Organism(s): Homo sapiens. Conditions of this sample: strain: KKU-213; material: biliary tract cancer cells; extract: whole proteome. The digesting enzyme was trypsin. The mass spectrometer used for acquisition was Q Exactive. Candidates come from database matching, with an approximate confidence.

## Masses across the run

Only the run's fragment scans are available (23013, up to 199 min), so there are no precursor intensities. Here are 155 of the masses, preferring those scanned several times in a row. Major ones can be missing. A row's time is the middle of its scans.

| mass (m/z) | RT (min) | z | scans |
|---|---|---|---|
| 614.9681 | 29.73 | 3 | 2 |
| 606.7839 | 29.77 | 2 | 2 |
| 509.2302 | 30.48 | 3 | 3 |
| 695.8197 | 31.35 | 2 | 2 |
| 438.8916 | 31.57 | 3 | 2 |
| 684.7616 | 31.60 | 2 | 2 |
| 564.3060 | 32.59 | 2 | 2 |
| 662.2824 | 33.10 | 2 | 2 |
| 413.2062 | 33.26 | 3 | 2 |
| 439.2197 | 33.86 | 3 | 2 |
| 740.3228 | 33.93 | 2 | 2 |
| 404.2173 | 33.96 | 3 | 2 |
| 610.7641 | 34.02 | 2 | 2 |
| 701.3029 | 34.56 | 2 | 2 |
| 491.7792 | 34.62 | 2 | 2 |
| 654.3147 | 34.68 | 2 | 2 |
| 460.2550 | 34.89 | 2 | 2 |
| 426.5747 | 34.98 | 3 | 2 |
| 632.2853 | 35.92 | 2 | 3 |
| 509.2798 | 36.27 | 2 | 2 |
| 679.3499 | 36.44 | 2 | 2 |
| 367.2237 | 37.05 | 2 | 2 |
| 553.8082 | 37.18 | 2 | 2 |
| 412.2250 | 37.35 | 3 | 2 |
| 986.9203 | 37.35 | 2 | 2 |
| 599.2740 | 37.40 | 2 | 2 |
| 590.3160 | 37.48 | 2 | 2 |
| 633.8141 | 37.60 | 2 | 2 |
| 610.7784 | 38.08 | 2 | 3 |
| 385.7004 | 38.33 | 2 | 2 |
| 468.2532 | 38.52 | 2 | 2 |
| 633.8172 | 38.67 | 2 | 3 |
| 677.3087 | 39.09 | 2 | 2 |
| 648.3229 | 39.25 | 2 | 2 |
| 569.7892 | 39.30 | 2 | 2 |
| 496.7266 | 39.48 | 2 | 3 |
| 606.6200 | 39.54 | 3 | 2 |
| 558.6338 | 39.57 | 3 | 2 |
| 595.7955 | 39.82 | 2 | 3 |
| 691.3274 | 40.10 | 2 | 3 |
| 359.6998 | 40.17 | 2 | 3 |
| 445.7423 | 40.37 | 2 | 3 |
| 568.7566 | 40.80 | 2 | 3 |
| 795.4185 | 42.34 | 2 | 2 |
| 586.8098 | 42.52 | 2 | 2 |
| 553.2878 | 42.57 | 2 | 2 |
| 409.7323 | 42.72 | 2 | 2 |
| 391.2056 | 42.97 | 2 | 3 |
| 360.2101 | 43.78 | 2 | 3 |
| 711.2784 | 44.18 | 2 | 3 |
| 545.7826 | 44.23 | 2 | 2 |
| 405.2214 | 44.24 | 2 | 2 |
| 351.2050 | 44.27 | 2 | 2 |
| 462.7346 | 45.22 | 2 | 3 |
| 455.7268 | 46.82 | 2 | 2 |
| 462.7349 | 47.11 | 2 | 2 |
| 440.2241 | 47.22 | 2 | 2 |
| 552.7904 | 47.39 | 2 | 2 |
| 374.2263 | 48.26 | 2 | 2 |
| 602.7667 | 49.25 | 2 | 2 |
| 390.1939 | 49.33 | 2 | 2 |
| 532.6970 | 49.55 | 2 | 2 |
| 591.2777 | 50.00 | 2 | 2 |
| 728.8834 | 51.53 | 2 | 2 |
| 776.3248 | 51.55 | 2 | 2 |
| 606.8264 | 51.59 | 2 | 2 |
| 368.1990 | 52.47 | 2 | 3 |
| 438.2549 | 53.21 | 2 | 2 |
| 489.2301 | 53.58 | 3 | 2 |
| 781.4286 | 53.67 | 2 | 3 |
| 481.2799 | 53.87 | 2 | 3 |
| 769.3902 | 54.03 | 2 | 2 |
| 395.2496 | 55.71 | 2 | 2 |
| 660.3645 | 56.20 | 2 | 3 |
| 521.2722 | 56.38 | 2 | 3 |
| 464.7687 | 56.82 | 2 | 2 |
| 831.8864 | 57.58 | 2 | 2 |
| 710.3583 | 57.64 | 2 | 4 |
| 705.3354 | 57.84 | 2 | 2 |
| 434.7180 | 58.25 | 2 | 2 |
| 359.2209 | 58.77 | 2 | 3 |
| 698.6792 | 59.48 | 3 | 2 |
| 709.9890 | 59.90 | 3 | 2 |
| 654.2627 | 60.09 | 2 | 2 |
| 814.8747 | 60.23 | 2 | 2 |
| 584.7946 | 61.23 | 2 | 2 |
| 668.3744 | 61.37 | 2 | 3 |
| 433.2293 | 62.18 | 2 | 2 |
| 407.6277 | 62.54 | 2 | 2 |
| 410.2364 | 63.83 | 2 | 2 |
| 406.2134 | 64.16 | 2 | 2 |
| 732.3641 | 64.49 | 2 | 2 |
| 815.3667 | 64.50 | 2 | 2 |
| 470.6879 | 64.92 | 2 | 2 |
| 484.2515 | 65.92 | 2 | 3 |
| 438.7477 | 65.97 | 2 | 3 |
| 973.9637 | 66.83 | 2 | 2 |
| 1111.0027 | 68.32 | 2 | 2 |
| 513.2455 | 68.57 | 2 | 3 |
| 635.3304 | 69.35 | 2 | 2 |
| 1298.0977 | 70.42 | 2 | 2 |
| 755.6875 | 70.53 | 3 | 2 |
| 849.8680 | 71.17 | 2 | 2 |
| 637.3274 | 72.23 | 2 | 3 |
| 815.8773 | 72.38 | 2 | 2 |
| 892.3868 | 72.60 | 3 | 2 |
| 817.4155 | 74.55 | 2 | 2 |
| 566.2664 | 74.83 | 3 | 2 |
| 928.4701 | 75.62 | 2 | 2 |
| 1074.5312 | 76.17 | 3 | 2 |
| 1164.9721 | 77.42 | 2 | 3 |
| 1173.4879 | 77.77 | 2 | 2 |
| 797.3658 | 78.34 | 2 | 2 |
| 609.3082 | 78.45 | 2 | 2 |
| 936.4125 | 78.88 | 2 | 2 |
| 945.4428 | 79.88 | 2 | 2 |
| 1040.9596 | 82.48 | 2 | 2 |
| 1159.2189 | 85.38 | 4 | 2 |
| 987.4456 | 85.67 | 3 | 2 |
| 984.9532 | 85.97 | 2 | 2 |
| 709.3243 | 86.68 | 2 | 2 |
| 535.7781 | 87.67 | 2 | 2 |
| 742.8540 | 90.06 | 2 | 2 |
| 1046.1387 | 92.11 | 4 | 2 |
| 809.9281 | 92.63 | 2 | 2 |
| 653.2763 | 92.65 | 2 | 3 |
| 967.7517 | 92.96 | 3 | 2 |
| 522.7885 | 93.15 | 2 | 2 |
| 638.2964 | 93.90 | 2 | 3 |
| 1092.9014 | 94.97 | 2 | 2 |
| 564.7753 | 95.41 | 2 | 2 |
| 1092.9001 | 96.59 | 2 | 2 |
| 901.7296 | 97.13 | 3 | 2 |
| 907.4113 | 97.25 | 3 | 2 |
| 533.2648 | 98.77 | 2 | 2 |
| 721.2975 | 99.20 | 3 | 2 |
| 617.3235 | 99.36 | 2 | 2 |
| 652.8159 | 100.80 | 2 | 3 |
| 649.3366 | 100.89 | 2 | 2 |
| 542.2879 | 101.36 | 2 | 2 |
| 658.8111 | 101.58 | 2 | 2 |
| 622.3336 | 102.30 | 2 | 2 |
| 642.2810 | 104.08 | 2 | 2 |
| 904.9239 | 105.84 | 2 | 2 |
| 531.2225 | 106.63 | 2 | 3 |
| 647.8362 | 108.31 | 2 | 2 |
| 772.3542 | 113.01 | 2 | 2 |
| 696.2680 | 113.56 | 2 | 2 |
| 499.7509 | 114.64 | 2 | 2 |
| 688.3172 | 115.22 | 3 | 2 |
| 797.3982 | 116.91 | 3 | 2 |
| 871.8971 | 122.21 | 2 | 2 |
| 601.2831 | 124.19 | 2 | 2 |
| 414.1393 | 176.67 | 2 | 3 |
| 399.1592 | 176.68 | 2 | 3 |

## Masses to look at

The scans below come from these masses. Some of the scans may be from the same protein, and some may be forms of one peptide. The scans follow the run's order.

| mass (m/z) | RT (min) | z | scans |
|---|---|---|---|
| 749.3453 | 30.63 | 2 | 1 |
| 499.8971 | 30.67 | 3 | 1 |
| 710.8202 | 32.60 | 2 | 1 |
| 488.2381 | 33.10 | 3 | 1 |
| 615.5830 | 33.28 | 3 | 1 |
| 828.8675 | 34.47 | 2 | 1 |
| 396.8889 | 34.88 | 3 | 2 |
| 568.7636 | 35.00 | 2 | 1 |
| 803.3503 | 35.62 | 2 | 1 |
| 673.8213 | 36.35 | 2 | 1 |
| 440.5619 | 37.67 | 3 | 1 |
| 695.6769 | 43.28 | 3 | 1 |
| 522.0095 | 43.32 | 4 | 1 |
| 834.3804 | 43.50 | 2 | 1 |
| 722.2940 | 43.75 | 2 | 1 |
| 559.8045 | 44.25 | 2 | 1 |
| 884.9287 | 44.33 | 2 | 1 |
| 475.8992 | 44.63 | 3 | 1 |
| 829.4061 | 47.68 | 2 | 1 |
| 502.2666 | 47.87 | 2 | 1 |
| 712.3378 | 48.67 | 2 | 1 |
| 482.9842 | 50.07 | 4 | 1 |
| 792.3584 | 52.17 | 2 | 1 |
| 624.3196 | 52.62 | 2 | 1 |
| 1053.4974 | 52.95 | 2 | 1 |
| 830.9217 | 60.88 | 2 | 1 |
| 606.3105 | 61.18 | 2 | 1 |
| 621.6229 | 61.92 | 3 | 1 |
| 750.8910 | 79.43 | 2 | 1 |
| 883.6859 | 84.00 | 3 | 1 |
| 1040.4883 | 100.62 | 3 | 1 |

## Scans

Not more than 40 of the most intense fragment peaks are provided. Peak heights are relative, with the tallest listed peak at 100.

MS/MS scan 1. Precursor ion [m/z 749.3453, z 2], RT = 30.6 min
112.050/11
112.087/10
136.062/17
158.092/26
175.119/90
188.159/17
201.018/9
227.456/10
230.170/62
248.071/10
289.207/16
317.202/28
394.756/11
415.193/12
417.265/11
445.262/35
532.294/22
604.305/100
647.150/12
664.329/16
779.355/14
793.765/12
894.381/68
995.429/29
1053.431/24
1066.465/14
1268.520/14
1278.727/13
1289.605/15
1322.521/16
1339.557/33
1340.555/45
Best candidate: (tmt)-SQSC(cam)SDTAQER
How sure: confident
Source protein: E3 ubiquitin-protein ligase RNF169 (RNF169, Q8NCN4)
Peak annotations: immonium R-NH3 at 112.087 | y1-NH3 at 158.092 | y1 at 175.119 | cleaved tag at 230.170 | int(SC(cam)) at 248.071 | a1 at 289.207 | b1 at 317.202 | y3-NH3 at 415.193 | a2 at 417.265 | b2 at 445.262 | b3 at 532.294 | y5 at 604.305 | b5 at 779.355 | b6 at 894.381 | b7 at 995.429 | y9 at 1053.431 | b8 at 1066.465

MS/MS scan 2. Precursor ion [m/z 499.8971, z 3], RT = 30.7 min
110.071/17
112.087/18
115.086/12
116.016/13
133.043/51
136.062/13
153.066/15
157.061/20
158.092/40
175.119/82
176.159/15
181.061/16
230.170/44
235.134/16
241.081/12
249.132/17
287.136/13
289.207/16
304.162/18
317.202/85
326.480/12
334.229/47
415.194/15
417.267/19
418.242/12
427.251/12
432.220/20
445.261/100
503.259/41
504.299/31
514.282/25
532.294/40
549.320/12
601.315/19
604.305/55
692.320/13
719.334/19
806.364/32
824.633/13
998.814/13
The same neutral mass as scan 1, in a different charge state and at about the same time. Shared peaks include scan 1's b1, b2, b3, y1 and y5.
Best candidate: (tmt)-SQSC(cam)SDTAQER
How sure: confident
Source protein: E3 ubiquitin-protein ligase RNF169 (RNF169, Q8NCN4)
Peak annotations: immonium R-NH3 at 112.087 | immonium C(cam) at 133.043 | y1-NH3 at 158.092 | y1 at 175.119 | cleaved tag at 230.170 | y2-NH3 at 287.136 | a1 at 289.207 | y2 at 304.162 | b1 at 317.202 | y3-NH3 at 415.194 | a2 at 417.267 | b2-H2O at 427.251 | y3 at 432.220 | b2 at 445.261 | y4 at 503.259 | a3 at 504.299 | b3-H2O at 514.282 | b3 at 532.294 | y5 at 604.305 | b4 at 692.320 | y6 at 719.334 | y7 at 806.364

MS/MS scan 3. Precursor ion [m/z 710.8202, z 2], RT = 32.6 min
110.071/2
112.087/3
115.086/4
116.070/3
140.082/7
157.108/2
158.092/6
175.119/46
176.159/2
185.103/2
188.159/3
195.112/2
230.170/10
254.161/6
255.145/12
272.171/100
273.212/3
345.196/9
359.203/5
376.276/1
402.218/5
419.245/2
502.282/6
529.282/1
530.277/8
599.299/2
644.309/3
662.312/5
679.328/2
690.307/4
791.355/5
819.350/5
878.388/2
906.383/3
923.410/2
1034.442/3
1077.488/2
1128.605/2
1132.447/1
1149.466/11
Best candidate: (tmt)-DGQC(cam)ESQDPR
How sure: confident
Source protein: Little elongation complex subunit 1 (ICE1, Q9Y2F5)
Peak annotations: immonium R-NH3 at 112.087 | y1-H2O at 157.108 | y1-NH3 at 158.092 | y1 at 175.119 | cleaved tag at 230.170 | y2-H2O at 254.161 | y2-NH3 at 255.145 | y2 at 272.171 | b1 at 345.196 | b2 at 402.218 | a3 at 502.282 | b3 at 530.277 | a4 at 662.312 | b4 at 690.307 | a5 at 791.355 | b5 at 819.350 | a6 at 878.388 | b6 at 906.383 | b7 at 1034.442 | b8-NH3 at 1132.447 | b8 at 1149.466

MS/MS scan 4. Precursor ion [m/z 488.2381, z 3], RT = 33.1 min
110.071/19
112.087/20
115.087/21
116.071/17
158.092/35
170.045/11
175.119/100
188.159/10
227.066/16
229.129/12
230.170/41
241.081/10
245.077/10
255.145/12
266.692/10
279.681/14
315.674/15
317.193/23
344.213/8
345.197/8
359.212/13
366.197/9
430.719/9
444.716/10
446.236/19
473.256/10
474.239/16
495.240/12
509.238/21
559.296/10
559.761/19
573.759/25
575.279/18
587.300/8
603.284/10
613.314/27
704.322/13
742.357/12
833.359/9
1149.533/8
Best candidate: (tmt)-ERDEEEEAAR
How sure: confident
Source protein: TCF3 fusion partner (TFPT, P0C1Z6)
Peak annotations: immonium R-NH3 at 112.087 | y1-NH3 at 158.092 | y1 at 175.119 | int(DE-H2O) at 227.066 | y2-NH3 at 229.129 | cleaved tag at 230.170 | int(DE) at 245.077 | b3^2 at 315.674 | y3 at 317.193 | b1 at 359.212 | b5^2 at 444.716 | y4 at 446.236 | b6^2 at 509.238 | b7^2 at 573.759 | y5 at 575.279 | b3-NH3 at 613.314 | y6 at 704.322 | b4-NH3 at 742.357 | y7 at 833.359

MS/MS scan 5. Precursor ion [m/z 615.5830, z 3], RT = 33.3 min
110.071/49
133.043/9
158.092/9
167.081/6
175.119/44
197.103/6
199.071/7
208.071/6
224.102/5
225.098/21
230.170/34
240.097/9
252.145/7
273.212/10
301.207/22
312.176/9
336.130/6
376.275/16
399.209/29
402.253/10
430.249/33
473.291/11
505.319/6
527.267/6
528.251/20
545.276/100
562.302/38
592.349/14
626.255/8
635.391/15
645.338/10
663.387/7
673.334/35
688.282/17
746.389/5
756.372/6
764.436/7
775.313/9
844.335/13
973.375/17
Best candidate: (tmt)-AEDQTES(ph)SC(cam)ESHR
How sure: probable
Alternatives: (tmt)-AEDQTESS(ph)C(cam)ESHR [unlikely]
Positional isomers that this scan does not fully resolve.
Source protein: Multiple myeloma tumor-associated protein 2 (MMTAG2, Q9BU76)
Peak annotations, taking the likeliest candidate: immonium H at 110.071 | immonium C(cam) at 133.043 | y1-NH3 at 158.092 | y1 at 175.119 | int(SH-CO) at 197.103 | int(SH) at 225.098 | cleaved tag at 230.170 | a1 at 273.212 | b1 at 301.207 | y2 at 312.176 | y5-NH3^2 at 336.130 | y3 at 399.209 | a2 at 402.253 | b2 at 430.249 | b3-H2O at 527.267 | y4 at 528.251 | b3 at 545.276 | a4 at 645.338 | b4 at 673.334 | y5 at 688.282 | b5-H2O at 756.372 | y6 at 775.313 | y7-H3PO4 at 844.335 | y8-H3PO4 at 973.375

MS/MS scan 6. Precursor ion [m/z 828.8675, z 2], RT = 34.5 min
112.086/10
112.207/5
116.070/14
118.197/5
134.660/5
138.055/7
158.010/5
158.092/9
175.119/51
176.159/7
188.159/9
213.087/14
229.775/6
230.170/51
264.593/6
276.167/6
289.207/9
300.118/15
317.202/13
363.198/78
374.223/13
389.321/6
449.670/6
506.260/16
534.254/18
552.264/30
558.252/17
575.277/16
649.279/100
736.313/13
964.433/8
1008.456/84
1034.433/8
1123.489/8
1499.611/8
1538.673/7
Best candidate: (tmt)-SGC(cam)N(deam)SASSTPDSTR
How sure: confident
Source protein: DNA topoisomerase 2-binding protein 1 (TOPBP1, Q92547)
Peak annotations: immonium R-NH3 at 112.086 | y1-NH3 at 158.092 | y1 at 175.119 | int(PD) at 213.087 | cleaved tag at 230.170 | y2 at 276.167 | a1 at 289.207 | int(PDS) at 300.118 | b1 at 317.202 | y3 at 363.198 | b2 at 374.223 | a3 at 506.260 | b3 at 534.254 | y5-NH3 at 558.252 | y5 at 575.277 | b4 at 649.279 | b5 at 736.313 | y10 at 1008.456 | y11 at 1123.489

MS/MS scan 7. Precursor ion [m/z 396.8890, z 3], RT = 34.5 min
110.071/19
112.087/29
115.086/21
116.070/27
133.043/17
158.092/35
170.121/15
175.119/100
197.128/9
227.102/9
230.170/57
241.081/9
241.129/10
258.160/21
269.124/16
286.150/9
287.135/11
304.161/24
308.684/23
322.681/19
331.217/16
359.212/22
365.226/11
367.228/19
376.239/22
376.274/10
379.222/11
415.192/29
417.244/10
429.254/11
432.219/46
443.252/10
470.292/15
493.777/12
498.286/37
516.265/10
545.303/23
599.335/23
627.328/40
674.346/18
Best candidate: (tmt)-EREIQER
How sure: possible
Alternatives: (tmt)-ERELQER [possible]
I/L variants: identical fragment masses.
Source protein: Inner centromere protein (INCENP, Q9NQS7) (or a close relative)
Peak annotations, taking the likeliest candidate: immonium R-NH3 at 112.087 | y1-NH3 at 158.092 | y1 at 175.119 | cleaved tag at 230.170 | b2^2 at 258.160 | y2-H2O at 286.150 | y2-NH3 at 287.135 | y2 at 304.161 | b3^2 at 322.681 | a1 at 331.217 | b1 at 359.212 | b4^2 at 379.222 | y3-NH3 at 415.192 | y3 at 432.219 | b5^2 at 443.252 | b2-NH3 at 498.286 | y4 at 545.303 | b3-NH3 at 627.328 | y5 at 674.346

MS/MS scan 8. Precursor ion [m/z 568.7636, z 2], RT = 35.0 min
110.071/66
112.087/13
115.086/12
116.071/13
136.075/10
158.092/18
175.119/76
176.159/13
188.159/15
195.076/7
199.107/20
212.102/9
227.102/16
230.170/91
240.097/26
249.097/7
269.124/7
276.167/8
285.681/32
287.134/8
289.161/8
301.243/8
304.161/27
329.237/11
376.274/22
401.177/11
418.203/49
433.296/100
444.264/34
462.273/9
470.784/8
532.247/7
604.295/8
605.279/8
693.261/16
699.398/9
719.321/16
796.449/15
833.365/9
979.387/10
Best candidate: (tmt)-VDC(cam)N(deam)NER
How sure: confident
Source protein: Fragile X messenger ribonucleoprotein 1 (FMR1, Q06787)
Peak annotations: immonium R-NH3 at 112.087 | y1-NH3 at 158.092 | y1 at 175.119 | cleaved tag at 230.170 | y2-NH3 at 287.134 | a1 at 301.243 | y2 at 304.161 | b1 at 329.237 | y3-NH3 at 401.177 | y3 at 418.203 | b2 at 444.264 | b3 at 604.295 | y5 at 693.261 | b4 at 719.321 | b5 at 833.365

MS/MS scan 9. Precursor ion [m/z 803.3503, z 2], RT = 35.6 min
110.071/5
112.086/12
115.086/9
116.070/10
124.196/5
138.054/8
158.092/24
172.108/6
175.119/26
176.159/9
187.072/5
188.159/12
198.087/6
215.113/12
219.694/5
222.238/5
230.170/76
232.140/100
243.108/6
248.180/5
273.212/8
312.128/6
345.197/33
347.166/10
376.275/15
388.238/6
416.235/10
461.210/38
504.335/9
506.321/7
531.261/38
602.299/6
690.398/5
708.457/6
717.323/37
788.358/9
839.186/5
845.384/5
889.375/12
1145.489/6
Best candidate: (tmt)-DADADAGGGADGGDGR
How sure: confident
Source protein: EKC/KEOPS complex subunit LAGE3 (LAGE3, Q14657)
Peak annotations: immonium R-NH3 at 112.086 | y1-NH3 at 158.092 | y1 at 175.119 | int(AD) at 187.072 | y2-NH3 at 215.113 | cleaved tag at 230.170 | y2 at 232.140 | int(AGGG) at 243.108 | b1 at 345.197 | y3 at 347.166 | a2 at 388.238 | b2 at 416.235 | y5 at 461.210 | b3 at 531.261 | b4 at 602.299 | b5 at 717.323 | b6 at 788.358 | b7 at 845.384 | y11 at 889.375 | b11 at 1145.489

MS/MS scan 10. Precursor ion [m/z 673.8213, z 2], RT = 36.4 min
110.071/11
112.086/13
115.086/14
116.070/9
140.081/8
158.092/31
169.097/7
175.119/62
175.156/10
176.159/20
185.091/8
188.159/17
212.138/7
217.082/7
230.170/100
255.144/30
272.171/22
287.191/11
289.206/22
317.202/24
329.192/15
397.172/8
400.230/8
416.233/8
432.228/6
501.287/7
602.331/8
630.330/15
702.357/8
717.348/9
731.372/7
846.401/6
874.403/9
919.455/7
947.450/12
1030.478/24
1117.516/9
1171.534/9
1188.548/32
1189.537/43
Best candidate: (tmt)-SDQEEAEGPR
How sure: likely
Source protein: Rho guanine nucleotide exchange factor 10-like protein (ARHGEF10L, Q9HCE6), if the peptide is right
Peak annotations: immonium R-NH3 at 112.086 | y1-NH3 at 158.092 | y1 at 175.119 | cleaved tag at 230.170 | y2-NH3 at 255.144 | y2 at 272.171 | a1 at 289.206 | b1 at 317.202 | y3 at 329.192 | b2 at 432.228

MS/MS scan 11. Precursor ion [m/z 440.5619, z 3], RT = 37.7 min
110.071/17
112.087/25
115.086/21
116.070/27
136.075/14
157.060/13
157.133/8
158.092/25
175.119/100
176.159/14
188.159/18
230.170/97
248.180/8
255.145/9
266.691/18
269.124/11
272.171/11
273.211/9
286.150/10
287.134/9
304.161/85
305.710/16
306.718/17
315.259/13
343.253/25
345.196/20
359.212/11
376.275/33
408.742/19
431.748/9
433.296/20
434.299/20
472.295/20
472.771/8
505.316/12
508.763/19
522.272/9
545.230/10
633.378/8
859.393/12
Best candidate: (tmt)-LESGREDER
How sure: confident
Source protein: Protein Hook homolog 2 (HOOK2, Q96ED9)
Peak annotations: immonium R-NH3 at 112.087 | y1-NH3 at 158.092 | y1 at 175.119 | cleaved tag at 230.170 | y2-H2O at 286.150 | y2-NH3 at 287.134 | y2 at 304.161 | a1 at 315.259 | b1 at 343.253 | b2 at 472.295 | b7^2 at 508.763

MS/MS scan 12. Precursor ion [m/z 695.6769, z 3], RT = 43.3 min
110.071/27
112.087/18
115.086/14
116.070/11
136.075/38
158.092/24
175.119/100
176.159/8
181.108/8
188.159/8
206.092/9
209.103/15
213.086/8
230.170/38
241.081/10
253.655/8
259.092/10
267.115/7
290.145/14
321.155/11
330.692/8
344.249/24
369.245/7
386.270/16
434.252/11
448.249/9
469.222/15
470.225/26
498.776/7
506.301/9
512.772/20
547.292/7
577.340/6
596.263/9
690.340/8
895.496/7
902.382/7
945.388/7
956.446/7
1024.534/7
Best candidate: (tmt)-RHATAEEVEEEERDR
How sure: probable
Source protein: Ribosome biogenesis protein BRX1 homolog (BRIX1, Q8TDN6)
Peak annotations: immonium H at 110.071 | immonium R-NH3 at 112.087 | y1-NH3 at 158.092 | y1 at 175.119 | int(HA-CO) at 181.108 | int(HA) at 209.103 | cleaved tag at 230.170 | int(EE-H2O) at 241.081 | b2-NH3^2 at 253.655 | int(EE) at 259.092 | y2 at 290.145 | b1 at 386.270 | b6^2 at 448.249 | b2-NH3 at 506.301 | b7^2 at 512.772 | b3-NH3 at 577.340 | b6 at 895.496 | y7-NH3 at 945.388 | b7 at 1024.534

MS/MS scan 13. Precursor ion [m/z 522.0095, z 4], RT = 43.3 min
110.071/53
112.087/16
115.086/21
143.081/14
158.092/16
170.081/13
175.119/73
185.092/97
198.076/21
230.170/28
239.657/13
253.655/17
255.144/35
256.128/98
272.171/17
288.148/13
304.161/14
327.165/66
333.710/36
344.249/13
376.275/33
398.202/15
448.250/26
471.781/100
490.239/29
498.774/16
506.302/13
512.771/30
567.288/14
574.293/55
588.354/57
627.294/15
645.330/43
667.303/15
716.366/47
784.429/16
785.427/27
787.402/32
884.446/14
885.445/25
Same neutral mass as scan 12, at another charge and at about the same time. Recurring here: scan 12's b6^2, b7^2 and y1.
Best candidate: (tmt)-RHATAEEVEEEERDR
How sure: probable
Source protein: Ribosome biogenesis protein BRX1 homolog (BRIX1, Q8TDN6)
Peak annotations: immonium H at 110.071 | immonium R-NH3 at 112.087 | y1-NH3 at 158.092 | y1 at 175.119 | cleaved tag at 230.170 | b2-NH3^2 at 253.655 | y4^2 at 288.148 | b6^2 at 448.250 | b2-NH3 at 506.302 | b7^2 at 512.771

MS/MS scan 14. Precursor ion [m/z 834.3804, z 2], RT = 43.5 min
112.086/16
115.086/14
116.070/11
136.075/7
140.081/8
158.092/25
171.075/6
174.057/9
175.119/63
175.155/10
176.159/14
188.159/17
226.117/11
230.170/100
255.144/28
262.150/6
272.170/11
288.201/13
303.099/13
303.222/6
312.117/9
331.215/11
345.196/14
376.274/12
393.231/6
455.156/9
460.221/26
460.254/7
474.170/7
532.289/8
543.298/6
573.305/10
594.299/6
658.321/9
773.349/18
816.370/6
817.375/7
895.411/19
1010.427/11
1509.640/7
Best candidate: (tmt)-PTDDDVSSGSSSER
How sure: likely
Source protein: CD44 antigen (CD44, P16070), if the peptide is right
Peak annotations: immonium R-NH3 at 112.086 | y1-NH3 at 158.092 | y1 at 175.119 | cleaved tag at 230.170 | b3 at 543.298 | b4 at 658.321 | b5 at 773.349 | y9 at 895.411 | y10 at 1010.427

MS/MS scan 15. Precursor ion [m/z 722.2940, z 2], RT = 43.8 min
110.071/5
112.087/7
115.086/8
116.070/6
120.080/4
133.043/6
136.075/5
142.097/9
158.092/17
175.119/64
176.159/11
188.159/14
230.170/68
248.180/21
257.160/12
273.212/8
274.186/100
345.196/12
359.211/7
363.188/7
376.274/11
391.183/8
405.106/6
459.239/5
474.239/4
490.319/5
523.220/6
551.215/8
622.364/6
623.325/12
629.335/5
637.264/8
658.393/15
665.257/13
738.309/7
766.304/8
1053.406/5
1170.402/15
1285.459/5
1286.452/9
Best candidate: (tmt)-C(cam)C(cam)N(deam)TC(cam)EDVR
How sure: confident
Source protein: Endoplasmic reticulum-Golgi intermediate compartment protein 3 (ERGIC3, Q9Y282)
Peak annotations: immonium R-NH3 at 112.087 | immonium C(cam) at 133.043 | y1-NH3 at 158.092 | y1 at 175.119 | cleaved tag at 230.170 | y2-NH3 at 257.160 | y2 at 274.186 | int(C(cam)ED) at 405.106 | a3 at 637.264 | b3 at 665.257 | a4 at 738.309 | b4 at 766.304 | b7 at 1170.402

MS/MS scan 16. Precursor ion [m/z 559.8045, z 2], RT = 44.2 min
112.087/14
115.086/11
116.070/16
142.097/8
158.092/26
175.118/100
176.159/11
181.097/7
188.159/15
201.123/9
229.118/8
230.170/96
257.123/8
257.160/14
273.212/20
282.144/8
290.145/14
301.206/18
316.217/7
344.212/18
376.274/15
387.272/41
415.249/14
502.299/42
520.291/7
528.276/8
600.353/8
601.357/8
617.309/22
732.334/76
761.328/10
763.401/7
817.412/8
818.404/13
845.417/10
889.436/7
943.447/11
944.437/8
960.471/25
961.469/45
Best candidate: (tmt)-NASN(deam)DIVR
How sure: confident
Source protein: 26S proteasome non-ATPase regulatory subunit 1 (PSMD1, Q99460)
Peak annotations: immonium R-NH3 at 112.087 | y1-NH3 at 158.092 | y1 at 175.118 | int(DI-CO) at 201.123 | int(DI) at 229.118 | cleaved tag at 230.170 | y2-NH3 at 257.160 | a1 at 316.217 | b1 at 344.212 | y3 at 387.272 | b2 at 415.249 | y4 at 502.299 | b4 at 617.309 | b5 at 732.334 | b6 at 845.417

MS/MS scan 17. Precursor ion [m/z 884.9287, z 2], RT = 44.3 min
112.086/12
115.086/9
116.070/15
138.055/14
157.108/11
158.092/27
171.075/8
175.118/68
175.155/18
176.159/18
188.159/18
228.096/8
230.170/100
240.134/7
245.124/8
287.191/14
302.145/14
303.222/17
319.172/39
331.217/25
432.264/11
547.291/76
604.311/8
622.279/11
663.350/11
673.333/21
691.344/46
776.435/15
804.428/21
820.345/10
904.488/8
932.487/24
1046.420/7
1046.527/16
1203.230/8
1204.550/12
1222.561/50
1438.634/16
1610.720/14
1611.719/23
Best candidate: (tmt)-TTDGSLQNTSSEGSR
How sure: confident
Source protein: a variant or close relative of Fragile X messenger ribonucleoprotein 1 (FMR1, Q06787)
Peak annotations: immonium R-NH3 at 112.086 | y1-H2O at 157.108 | y1-NH3 at 158.092 | y1 at 175.118 | cleaved tag at 230.170 | y2-NH3 at 245.124 | y3-NH3 at 302.145 | a1 at 303.222 | y3 at 319.172 | b1 at 331.217 | b2 at 432.264 | b3 at 547.291 | b4 at 604.311 | y6 at 622.279 | a5 at 663.350 | b5-H2O at 673.333 | b5 at 691.344 | a6 at 776.435 | b6 at 804.428 | y8-NH3 at 820.345 | a7 at 904.488 | b7 at 932.487 | b8 at 1046.527 | y12-H2O at 1204.550 | y12 at 1222.561 | y14 at 1438.634

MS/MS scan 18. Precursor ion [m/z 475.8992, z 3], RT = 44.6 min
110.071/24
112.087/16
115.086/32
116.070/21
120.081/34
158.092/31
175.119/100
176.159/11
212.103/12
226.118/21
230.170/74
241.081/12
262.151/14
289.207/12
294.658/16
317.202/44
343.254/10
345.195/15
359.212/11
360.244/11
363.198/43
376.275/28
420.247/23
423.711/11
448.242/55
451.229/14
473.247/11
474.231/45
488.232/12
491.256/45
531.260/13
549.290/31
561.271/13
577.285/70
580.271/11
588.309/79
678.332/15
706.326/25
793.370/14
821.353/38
Best candidate: (tmt)-DRSEEEFER
How sure: confident
Source protein: Nuclear factor related to kappa-B-binding protein (NFRKB, Q6P4R8)
Peak annotations: immonium R-NH3 at 112.087 | immonium F at 120.081 | y1-NH3 at 158.092 | y1 at 175.119 | y3^2 at 226.118 | cleaved tag at 230.170 | a1 at 317.202 | b1 at 345.195 | b5^2 at 423.711 | y3 at 451.229 | b6^2 at 488.232 | y4 at 580.271

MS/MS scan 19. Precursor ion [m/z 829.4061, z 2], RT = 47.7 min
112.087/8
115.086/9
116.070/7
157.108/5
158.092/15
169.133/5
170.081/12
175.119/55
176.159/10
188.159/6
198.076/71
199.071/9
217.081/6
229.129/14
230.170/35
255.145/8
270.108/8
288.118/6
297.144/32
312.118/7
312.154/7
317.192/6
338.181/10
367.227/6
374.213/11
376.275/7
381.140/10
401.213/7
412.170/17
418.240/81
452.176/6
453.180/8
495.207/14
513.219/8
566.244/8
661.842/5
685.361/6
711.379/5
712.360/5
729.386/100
Best candidate: (tmt)-HATAEEVEEEER
How sure: unlikely
Source protein: Ribosome biogenesis protein BRX1 homolog (BRIX1, Q8TDN6), if the peptide is right
Peak annotations: immonium R-NH3 at 112.087 | y1-H2O at 157.108 | y1-NH3 at 158.092 | y1 at 175.119 | cleaved tag at 230.170 | b1 at 367.227

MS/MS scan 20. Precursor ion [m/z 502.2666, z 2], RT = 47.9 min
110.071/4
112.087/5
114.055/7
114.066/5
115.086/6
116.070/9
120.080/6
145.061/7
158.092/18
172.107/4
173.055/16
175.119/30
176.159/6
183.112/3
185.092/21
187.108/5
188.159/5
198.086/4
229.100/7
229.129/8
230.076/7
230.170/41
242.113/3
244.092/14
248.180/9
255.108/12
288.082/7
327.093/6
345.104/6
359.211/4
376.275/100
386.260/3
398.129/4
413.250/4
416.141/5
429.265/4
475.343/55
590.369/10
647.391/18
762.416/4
Best candidate: (ac)-AAGDGDVK(tmt)
How sure: confident
Source protein: Membrane-associated progesterone receptor component 2 (PGRMC2, O15173)
Peak annotations: b1 at 114.055 | int(GD-CO) at 145.061 | int(GD) at 173.055 | b2 at 185.092 | int(GDG) at 230.076 | cleaved tag at 230.170 | b3 at 242.113 | int(AGD) at 244.092 | int(DGD) at 288.082 | int(GDGD) at 345.104 | y1 at 376.275 | y2 at 475.343 | y3 at 590.369 | y4 at 647.391 | y5 at 762.416

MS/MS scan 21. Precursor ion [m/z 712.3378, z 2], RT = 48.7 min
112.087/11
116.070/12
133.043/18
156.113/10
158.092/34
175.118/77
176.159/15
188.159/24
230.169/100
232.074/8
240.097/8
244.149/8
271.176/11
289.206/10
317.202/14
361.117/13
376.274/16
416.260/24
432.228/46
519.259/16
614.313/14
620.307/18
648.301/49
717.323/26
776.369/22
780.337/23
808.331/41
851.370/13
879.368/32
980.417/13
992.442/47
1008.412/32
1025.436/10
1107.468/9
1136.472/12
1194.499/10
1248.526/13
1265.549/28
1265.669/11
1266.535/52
Best candidate: (tmt)-SDSEC(cam)AEQLR
How sure: confident
Source protein: Phospholipid-transporting ATPase IF (ATP11B, Q9Y2G3)
Peak annotations: immonium R-NH3 at 112.087 | immonium C(cam) at 133.043 | y1-NH3 at 158.092 | y1 at 175.118 | cleaved tag at 230.169 | int(C(cam)A) at 232.074 | y2-NH3 at 271.176 | a1 at 289.206 | b1 at 317.202 | int(EC(cam)A) at 361.117 | y3 at 416.260 | b2 at 432.228 | b3 at 519.259 | a4 at 620.307 | b4 at 648.301 | y6 at 776.369 | a5 at 780.337 | b5 at 808.331 | a6 at 851.370 | b6 at 879.368 | a7 at 980.417 | y8 at 992.442 | b7 at 1008.412 | y9 at 1107.468 | b8 at 1136.472

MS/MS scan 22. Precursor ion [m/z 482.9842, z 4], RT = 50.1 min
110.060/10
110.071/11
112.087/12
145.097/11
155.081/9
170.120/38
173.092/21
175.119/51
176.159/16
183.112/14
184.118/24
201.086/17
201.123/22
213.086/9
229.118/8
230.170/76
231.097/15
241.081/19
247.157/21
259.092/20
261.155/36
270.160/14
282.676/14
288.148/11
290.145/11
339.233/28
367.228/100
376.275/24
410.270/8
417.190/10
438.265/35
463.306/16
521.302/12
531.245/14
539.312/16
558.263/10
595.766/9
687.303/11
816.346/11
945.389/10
Best candidate: (tmt)-HATAEEVEEEERDR
How sure: confident
Source protein: Ribosome biogenesis protein BRX1 homolog (BRIX1, Q8TDN6)
Peak annotations: immonium H at 110.071 | immonium R-NH3 at 112.087 | int(AT-CO) at 145.097 | int(AT-H2O) at 155.081 | int(AT) at 173.092 | y1 at 175.119 | b1^2 at 184.118 | int(AE) at 201.086 | int(EV-CO) at 201.123 | int(EV) at 229.118 | cleaved tag at 230.170 | int(EE-CO) at 231.097 | int(EE-H2O) at 241.081 | int(EE) at 259.092 | b3-H2O^2 at 261.155 | b3^2 at 270.160 | y4^2 at 288.148 | y2 at 290.145 | a1 at 339.233 | b1 at 367.228 | a2 at 410.270 | y6^2 at 417.190 | b2 at 438.265 | b3-H2O at 521.302 | y8^2 at 531.245 | b3 at 539.312 | y4-NH3 at 558.263 | y9^2 at 595.766 | y5-NH3 at 687.303 | y6-NH3 at 816.346 | y7-NH3 at 945.389

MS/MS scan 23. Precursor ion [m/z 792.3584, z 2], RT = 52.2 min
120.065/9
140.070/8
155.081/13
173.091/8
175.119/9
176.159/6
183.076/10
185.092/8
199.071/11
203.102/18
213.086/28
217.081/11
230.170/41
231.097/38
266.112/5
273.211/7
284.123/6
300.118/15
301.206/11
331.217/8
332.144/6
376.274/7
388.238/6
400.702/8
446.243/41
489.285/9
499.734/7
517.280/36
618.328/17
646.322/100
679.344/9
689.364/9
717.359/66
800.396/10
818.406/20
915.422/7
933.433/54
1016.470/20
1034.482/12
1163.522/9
Best candidate: (tmt)-TDAEATDTEATET
How sure: confident
Source protein: Small ribosomal subunit protein bS16m (MRPS16, Q9Y3D3)
Peak annotations: y1 at 120.065 | int(AT-H2O) at 155.081 | int(AT) at 173.091 | int(TD-H2O) at 199.071 | int(TD) at 217.081 | cleaved tag at 230.170 | y2-H2O at 231.097 | b1 at 331.217 | y3-H2O at 332.144 | b2 at 446.243 | a3 at 489.285 | b3 at 517.280 | a4 at 618.328 | b4 at 646.322 | a5 at 689.364 | b5 at 717.359 | b6-H2O at 800.396 | b6 at 818.406 | b7-H2O at 915.422 | b7 at 933.433 | b8-H2O at 1016.470 | b8 at 1034.482 | b9 at 1163.522

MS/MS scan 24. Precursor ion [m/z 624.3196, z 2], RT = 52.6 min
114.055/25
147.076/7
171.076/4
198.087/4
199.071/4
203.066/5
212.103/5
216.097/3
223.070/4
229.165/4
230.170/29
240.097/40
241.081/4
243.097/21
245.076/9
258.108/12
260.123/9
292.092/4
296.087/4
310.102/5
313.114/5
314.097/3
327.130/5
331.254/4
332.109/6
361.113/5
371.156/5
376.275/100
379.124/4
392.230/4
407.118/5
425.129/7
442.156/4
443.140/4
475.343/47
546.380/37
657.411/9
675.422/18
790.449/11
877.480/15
Best candidate: (ac)-AEQSDEAVK(tmt)
How sure: confident
Source protein: Cytochrome b5 (CYB5A, P00167)
Peak annotations: b1 at 114.055 | int(QS-H2O) at 198.087 | int(SD) at 203.066 | int(QS) at 216.097 | cleaved tag at 230.170 | int(EQ-H2O) at 240.097 | b2 at 243.097 | int(DE) at 245.076 | int(EQ) at 258.108 | int(SDE-H2O) at 314.097 | int(SDE) at 332.109 | b3 at 371.156 | y1 at 376.275 | y2 at 475.343 | y3 at 546.380 | y4-H2O at 657.411 | y4 at 675.422 | y5 at 790.449 | y6 at 877.480

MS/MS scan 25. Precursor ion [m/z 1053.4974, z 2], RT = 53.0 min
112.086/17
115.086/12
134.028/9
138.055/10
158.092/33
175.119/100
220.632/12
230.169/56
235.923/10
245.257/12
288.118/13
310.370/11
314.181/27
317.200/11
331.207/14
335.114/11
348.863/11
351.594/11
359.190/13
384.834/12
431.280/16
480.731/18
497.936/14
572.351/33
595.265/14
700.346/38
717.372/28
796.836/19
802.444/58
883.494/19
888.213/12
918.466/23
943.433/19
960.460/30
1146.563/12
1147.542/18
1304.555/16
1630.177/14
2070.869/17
Best candidate: (tmt)-SREDAGDNDDTEGAIGVR
How sure: probable
Source protein: Probable ATP-dependent RNA helicase DDX47 (DDX47, Q9H0S4)
Peak annotations: immonium R-NH3 at 112.086 | y1-NH3 at 158.092 | y1 at 175.119 | cleaved tag at 230.169 | int(TEG) at 288.118 | y3-NH3 at 314.181 | b1 at 317.200 | y3 at 331.207 | y6 at 572.351 | b9^2 at 595.265 | b4-NH3 at 700.346 | b4 at 717.372 | y8 at 802.444 | b7-NH3 at 943.433 | b7 at 960.460 | b10 at 1304.555

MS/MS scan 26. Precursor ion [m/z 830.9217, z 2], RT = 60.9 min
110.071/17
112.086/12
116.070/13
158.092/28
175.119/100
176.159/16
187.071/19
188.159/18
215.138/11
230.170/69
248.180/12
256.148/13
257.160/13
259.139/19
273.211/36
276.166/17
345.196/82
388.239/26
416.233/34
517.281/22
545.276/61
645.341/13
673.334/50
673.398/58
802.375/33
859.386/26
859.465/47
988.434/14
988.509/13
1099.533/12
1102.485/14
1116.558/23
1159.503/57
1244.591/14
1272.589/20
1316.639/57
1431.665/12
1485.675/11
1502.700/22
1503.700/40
Best candidate: (tmt)-DAEQEGEGGGIITR
How sure: confident
Source protein: Isoform 3 of Ligand-dependent corepressor (LCOR, Q96JN0-3)
Peak annotations: immonium R-NH3 at 112.086 | y1-NH3 at 158.092 | y1 at 175.119 | int(EG) at 187.071 | int(IT) at 215.138 | cleaved tag at 230.170 | y2-NH3 at 259.139 | y2 at 276.166 | b1 at 345.196 | a2 at 388.239 | b2 at 416.233 | a3 at 517.281 | b3 at 545.276 | a4 at 645.341 | b4 at 673.334 | y7 at 673.398 | b5 at 802.375 | y9 at 859.465 | b7 at 988.434 | y10 at 988.509 | y11-NH3 at 1099.533 | b9 at 1102.485 | y11 at 1116.558 | b10 at 1159.503 | a11 at 1244.591 | b11 at 1272.589 | y13 at 1316.639

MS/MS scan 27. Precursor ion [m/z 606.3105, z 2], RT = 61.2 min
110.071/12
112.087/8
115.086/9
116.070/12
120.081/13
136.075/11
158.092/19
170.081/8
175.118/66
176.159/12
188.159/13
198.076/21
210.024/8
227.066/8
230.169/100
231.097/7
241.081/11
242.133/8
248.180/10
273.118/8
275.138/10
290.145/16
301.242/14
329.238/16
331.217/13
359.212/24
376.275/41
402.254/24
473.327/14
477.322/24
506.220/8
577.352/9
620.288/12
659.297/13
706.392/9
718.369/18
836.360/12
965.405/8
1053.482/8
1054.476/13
Best candidate: (tmt)-VFTESEDR
How sure: confident
Source protein: Phospholipase A-2-activating protein (PLAA, Q9Y263)
Peak annotations: immonium R-NH3 at 112.087 | immonium F at 120.081 | y1-NH3 at 158.092 | y1 at 175.118 | cleaved tag at 230.169 | y2-NH3 at 273.118 | y2 at 290.145 | a1 at 301.242 | b1 at 329.238 | y4 at 506.220 | b3 at 577.352 | b4 at 706.392

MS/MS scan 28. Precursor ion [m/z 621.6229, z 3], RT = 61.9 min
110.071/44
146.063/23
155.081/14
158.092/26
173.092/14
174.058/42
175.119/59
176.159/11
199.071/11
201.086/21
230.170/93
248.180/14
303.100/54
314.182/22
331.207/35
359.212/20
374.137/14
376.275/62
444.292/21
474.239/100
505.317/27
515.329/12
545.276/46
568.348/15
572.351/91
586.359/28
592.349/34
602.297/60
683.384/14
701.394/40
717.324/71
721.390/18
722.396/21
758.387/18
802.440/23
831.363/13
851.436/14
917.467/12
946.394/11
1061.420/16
Against scan 25, this peptide measures about 243.13 Da lighter. The peaks in common include that scan's y1, y3, y6 and y8. Shifted by that mass: that scan's b4 to 474.239 (b2 here), b7 to 717.324 (b5 here), b10 to 1061.420 (b8 here).
Best candidate: (tmt)-EDAGDNDDTEGAIGVR
How sure: confident
Source protein: Probable ATP-dependent RNA helicase DDX47 (DDX47, Q9H0S4)
Peak annotations: y1-NH3 at 158.092 | y1 at 175.119 | cleaved tag at 230.170 | y3-NH3 at 314.182 | y3 at 331.207 | b1 at 359.212 | y4 at 444.292 | b2 at 474.239 | y5 at 515.329 | b3 at 545.276 | y6 at 572.351 | b4 at 602.297 | y7-H2O at 683.384 | y7 at 701.394 | b5 at 717.324 | y8 at 802.440 | b6 at 831.363 | y9 at 917.467 | b7 at 946.394 | b8 at 1061.420

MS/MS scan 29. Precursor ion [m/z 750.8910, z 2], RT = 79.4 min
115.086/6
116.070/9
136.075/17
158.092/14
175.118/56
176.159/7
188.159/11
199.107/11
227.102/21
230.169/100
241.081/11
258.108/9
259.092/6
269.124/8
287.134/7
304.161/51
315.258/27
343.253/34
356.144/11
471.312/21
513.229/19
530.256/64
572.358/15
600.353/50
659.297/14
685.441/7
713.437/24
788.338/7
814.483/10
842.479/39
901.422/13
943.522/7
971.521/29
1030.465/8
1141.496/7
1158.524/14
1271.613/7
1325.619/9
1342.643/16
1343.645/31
Best candidate: (tmt)-IQELEEPEER
How sure: confident
Source protein: Cocaine esterase (CES2, O00748)
Peak annotations: y1-NH3 at 158.092 | y1 at 175.118 | int(EP-CO) at 199.107 | int(EP) at 227.102 | cleaved tag at 230.169 | int(EE-H2O) at 241.081 | int(QE) at 258.108 | int(EE) at 259.092 | y2-NH3 at 287.134 | y2 at 304.161 | a1 at 315.258 | b1 at 343.253 | int(EEP) at 356.144 | b2 at 471.312 | y4-NH3 at 513.229 | y4 at 530.256 | a3 at 572.358 | b3 at 600.353 | y5 at 659.297 | a4 at 685.441 | b4 at 713.437 | y6 at 788.338 | a5 at 814.483 | b5 at 842.479 | y7 at 901.422 | a6 at 943.522 | b6 at 971.521 | y8 at 1030.465 | y9-NH3 at 1141.496 | y9 at 1158.524

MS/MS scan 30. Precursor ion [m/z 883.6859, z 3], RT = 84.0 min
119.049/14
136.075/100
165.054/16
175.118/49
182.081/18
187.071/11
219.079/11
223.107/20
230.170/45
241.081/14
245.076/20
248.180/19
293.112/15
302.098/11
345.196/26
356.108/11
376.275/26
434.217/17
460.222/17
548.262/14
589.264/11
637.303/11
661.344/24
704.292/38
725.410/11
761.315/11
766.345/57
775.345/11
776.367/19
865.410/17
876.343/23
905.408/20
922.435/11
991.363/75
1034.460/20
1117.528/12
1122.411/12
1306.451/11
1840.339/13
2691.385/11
Best candidate: (tmt)-DDEDGDDMDSYQEEDLNC(cam)VR
How sure: confident
Source protein: Kinesin-like protein KIF13A (KIF13A, Q9H1H9)
Peak annotations: immonium Y at 136.075 | y1 at 175.118 | cleaved tag at 230.170 | int(DE) at 245.076 | int(EDG) at 302.098 | b1 at 345.196 | y3 at 434.217 | b2 at 460.222 | y4 at 548.262 | b3 at 589.264 | y5 at 661.344 | b4 at 704.292 | b5 at 761.315 | y6 at 776.367 | b6 at 876.343 | y7 at 905.408 | b7 at 991.363 | y8 at 1034.460 | b8 at 1122.411 | b10-H2O at 1306.451

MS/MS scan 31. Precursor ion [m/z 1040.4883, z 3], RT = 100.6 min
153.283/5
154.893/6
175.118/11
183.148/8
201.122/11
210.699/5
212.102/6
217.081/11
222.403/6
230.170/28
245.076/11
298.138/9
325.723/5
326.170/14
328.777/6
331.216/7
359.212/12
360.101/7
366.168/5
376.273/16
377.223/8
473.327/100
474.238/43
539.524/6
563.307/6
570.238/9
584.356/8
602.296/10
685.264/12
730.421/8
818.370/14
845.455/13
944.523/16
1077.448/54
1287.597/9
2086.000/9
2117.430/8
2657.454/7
Best candidate: (tmt)-EN(deam)GASESGDPLDEDDVDTVVDEQPK(tmt)
How sure: probable
Source protein: Isoform 3 of Ligand-dependent corepressor (LCOR, Q96JN0-3)
Peak annotations: int(TV) at 201.122 | int(SE) at 217.081 | cleaved tag at 230.170 | int(DE) at 245.076 | int(DPL) at 326.170 | a1 at 331.216 | b1 at 359.212 | int(DED) at 360.101 | y1 at 376.273 | y2 at 473.327 | b2 at 474.238 | int(PLDED) at 570.238 | y3-NH3 at 584.356 | b4 at 602.296 | int(PLDEDD) at 685.264 | y4 at 730.421 | b6 at 818.370 | y5 at 845.455 | y6 at 944.523 | b9 at 1077.448 | b11 at 1287.597

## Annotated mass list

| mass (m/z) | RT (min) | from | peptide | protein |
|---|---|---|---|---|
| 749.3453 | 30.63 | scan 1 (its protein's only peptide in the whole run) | (tmt)-SQSC(cam)SDTAQER | RNF169 (rests on one peptide) |
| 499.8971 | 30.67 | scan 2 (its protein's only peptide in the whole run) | (tmt)-SQSC(cam)SDTAQER | RNF169 (rests on one peptide) |
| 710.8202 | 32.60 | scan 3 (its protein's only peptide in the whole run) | (tmt)-DGQC(cam)ESQDPR | ICE1 (rests on one peptide) |
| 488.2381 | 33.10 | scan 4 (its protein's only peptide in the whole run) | (tmt)-ERDEEEEAAR | TFPT (rests on one peptide) |
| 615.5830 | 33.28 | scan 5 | (tmt)-AEDQTES(ph)SC(cam)ESHR (site uncertain) | MMTAG2 |
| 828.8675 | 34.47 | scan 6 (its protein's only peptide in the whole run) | (tmt)-SGC(cam)N(deam)SASSTPDSTR | TOPBP1 (rests on one peptide) |
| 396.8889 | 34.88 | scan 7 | (tmt)-EREIQER (I or L uncertain) | INCENP (or a close relative) |
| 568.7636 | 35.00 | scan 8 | (tmt)-VDC(cam)N(deam)NER | FMR1 |
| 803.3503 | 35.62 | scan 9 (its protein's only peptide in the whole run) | (tmt)-DADADAGGGADGGDGR | LAGE3 (rests on one peptide) |
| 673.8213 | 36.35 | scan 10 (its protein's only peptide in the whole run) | (tmt)-SDQEEAEGPR (uncertain) | ARHGEF10L, if the peptide is right (rests on one peptide) |
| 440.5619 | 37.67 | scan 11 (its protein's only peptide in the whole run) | (tmt)-LESGREDER | HOOK2 (rests on one peptide) |
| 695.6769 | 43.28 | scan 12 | (tmt)-RHATAEEVEEEERDR | BRIX1 |
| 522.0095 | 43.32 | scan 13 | (tmt)-RHATAEEVEEEERDR | BRIX1 |
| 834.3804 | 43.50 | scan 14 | (tmt)-PTDDDVSSGSSSER (uncertain) | CD44, if the peptide is right |
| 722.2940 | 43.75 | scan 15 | (tmt)-C(cam)C(cam)N(deam)TC(cam)EDVR | ERGIC3 |
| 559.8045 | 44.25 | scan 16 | (tmt)-NASN(deam)DIVR | PSMD1 |
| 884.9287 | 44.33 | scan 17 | (tmt)-TTDGSLQNTSSEGSR | a variant or close relative of FMR1 |
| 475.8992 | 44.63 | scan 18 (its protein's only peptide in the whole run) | (tmt)-DRSEEEFER | NFRKB (rests on one peptide) |
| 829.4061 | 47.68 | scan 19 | (tmt)-HATAEEVEEEER (only a guess) | BRIX1, if the peptide is right |
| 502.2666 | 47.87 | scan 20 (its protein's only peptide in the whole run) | (ac)-AAGDGDVK(tmt) | PGRMC2 (rests on one peptide) |
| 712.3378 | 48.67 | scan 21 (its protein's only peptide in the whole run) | (tmt)-SDSEC(cam)AEQLR | ATP11B (rests on one peptide) |
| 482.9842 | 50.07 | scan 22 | (tmt)-HATAEEVEEEERDR | BRIX1 |
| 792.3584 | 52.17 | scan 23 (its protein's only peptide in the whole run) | (tmt)-TDAEATDTEATET | MRPS16 (rests on one peptide) |
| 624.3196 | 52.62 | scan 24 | (ac)-AEQSDEAVK(tmt) | CYB5A |
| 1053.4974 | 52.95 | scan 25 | (tmt)-SREDAGDNDDTEGAIGVR | DDX47 |
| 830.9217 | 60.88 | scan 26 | (tmt)-DAEQEGEGGGIITR | LCOR |
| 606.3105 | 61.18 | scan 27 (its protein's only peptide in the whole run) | (tmt)-VFTESEDR | PLAA (rests on one peptide) |
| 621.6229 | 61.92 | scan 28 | (tmt)-EDAGDNDDTEGAIGVR | DDX47 |
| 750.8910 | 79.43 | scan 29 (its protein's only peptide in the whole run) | (tmt)-IQELEEPEER | CES2 (rests on one peptide) |
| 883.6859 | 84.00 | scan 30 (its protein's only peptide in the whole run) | (tmt)-DDEDGDDMDSYQEEDLNC(cam)VR | KIF13A (rests on one peptide) |
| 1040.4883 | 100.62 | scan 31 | (tmt)-EN(deam)GASESGDPLDEDDVDTVVDEQPK(tmt) | LCOR |

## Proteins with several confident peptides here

- Scans 8 and 17: 2 peptides of Fragile X messenger ribonucleoprotein 1 (FMR1, Q06787) or of its close relatives.
- Scans 12, 13 and 22: 2 peptides of Ribosome biogenesis protein BRX1 homolog (BRIX1, Q8TDN6). These scans cover residues 32-46 of its 353 residues. Scan 19 may belong here too.
- Scans 25 and 28: 2 peptides of Probable ATP-dependent RNA helicase DDX47 (DDX47, Q9H0S4). These scans cover residues 424-441 of its 455 residues.
- Scans 26 and 31: 2 peptides of Isoform 3 of Ligand-dependent corepressor (LCOR, Q96JN0-3). These scans cover residues 896-909 and 1073-1097 of its 1557 residues.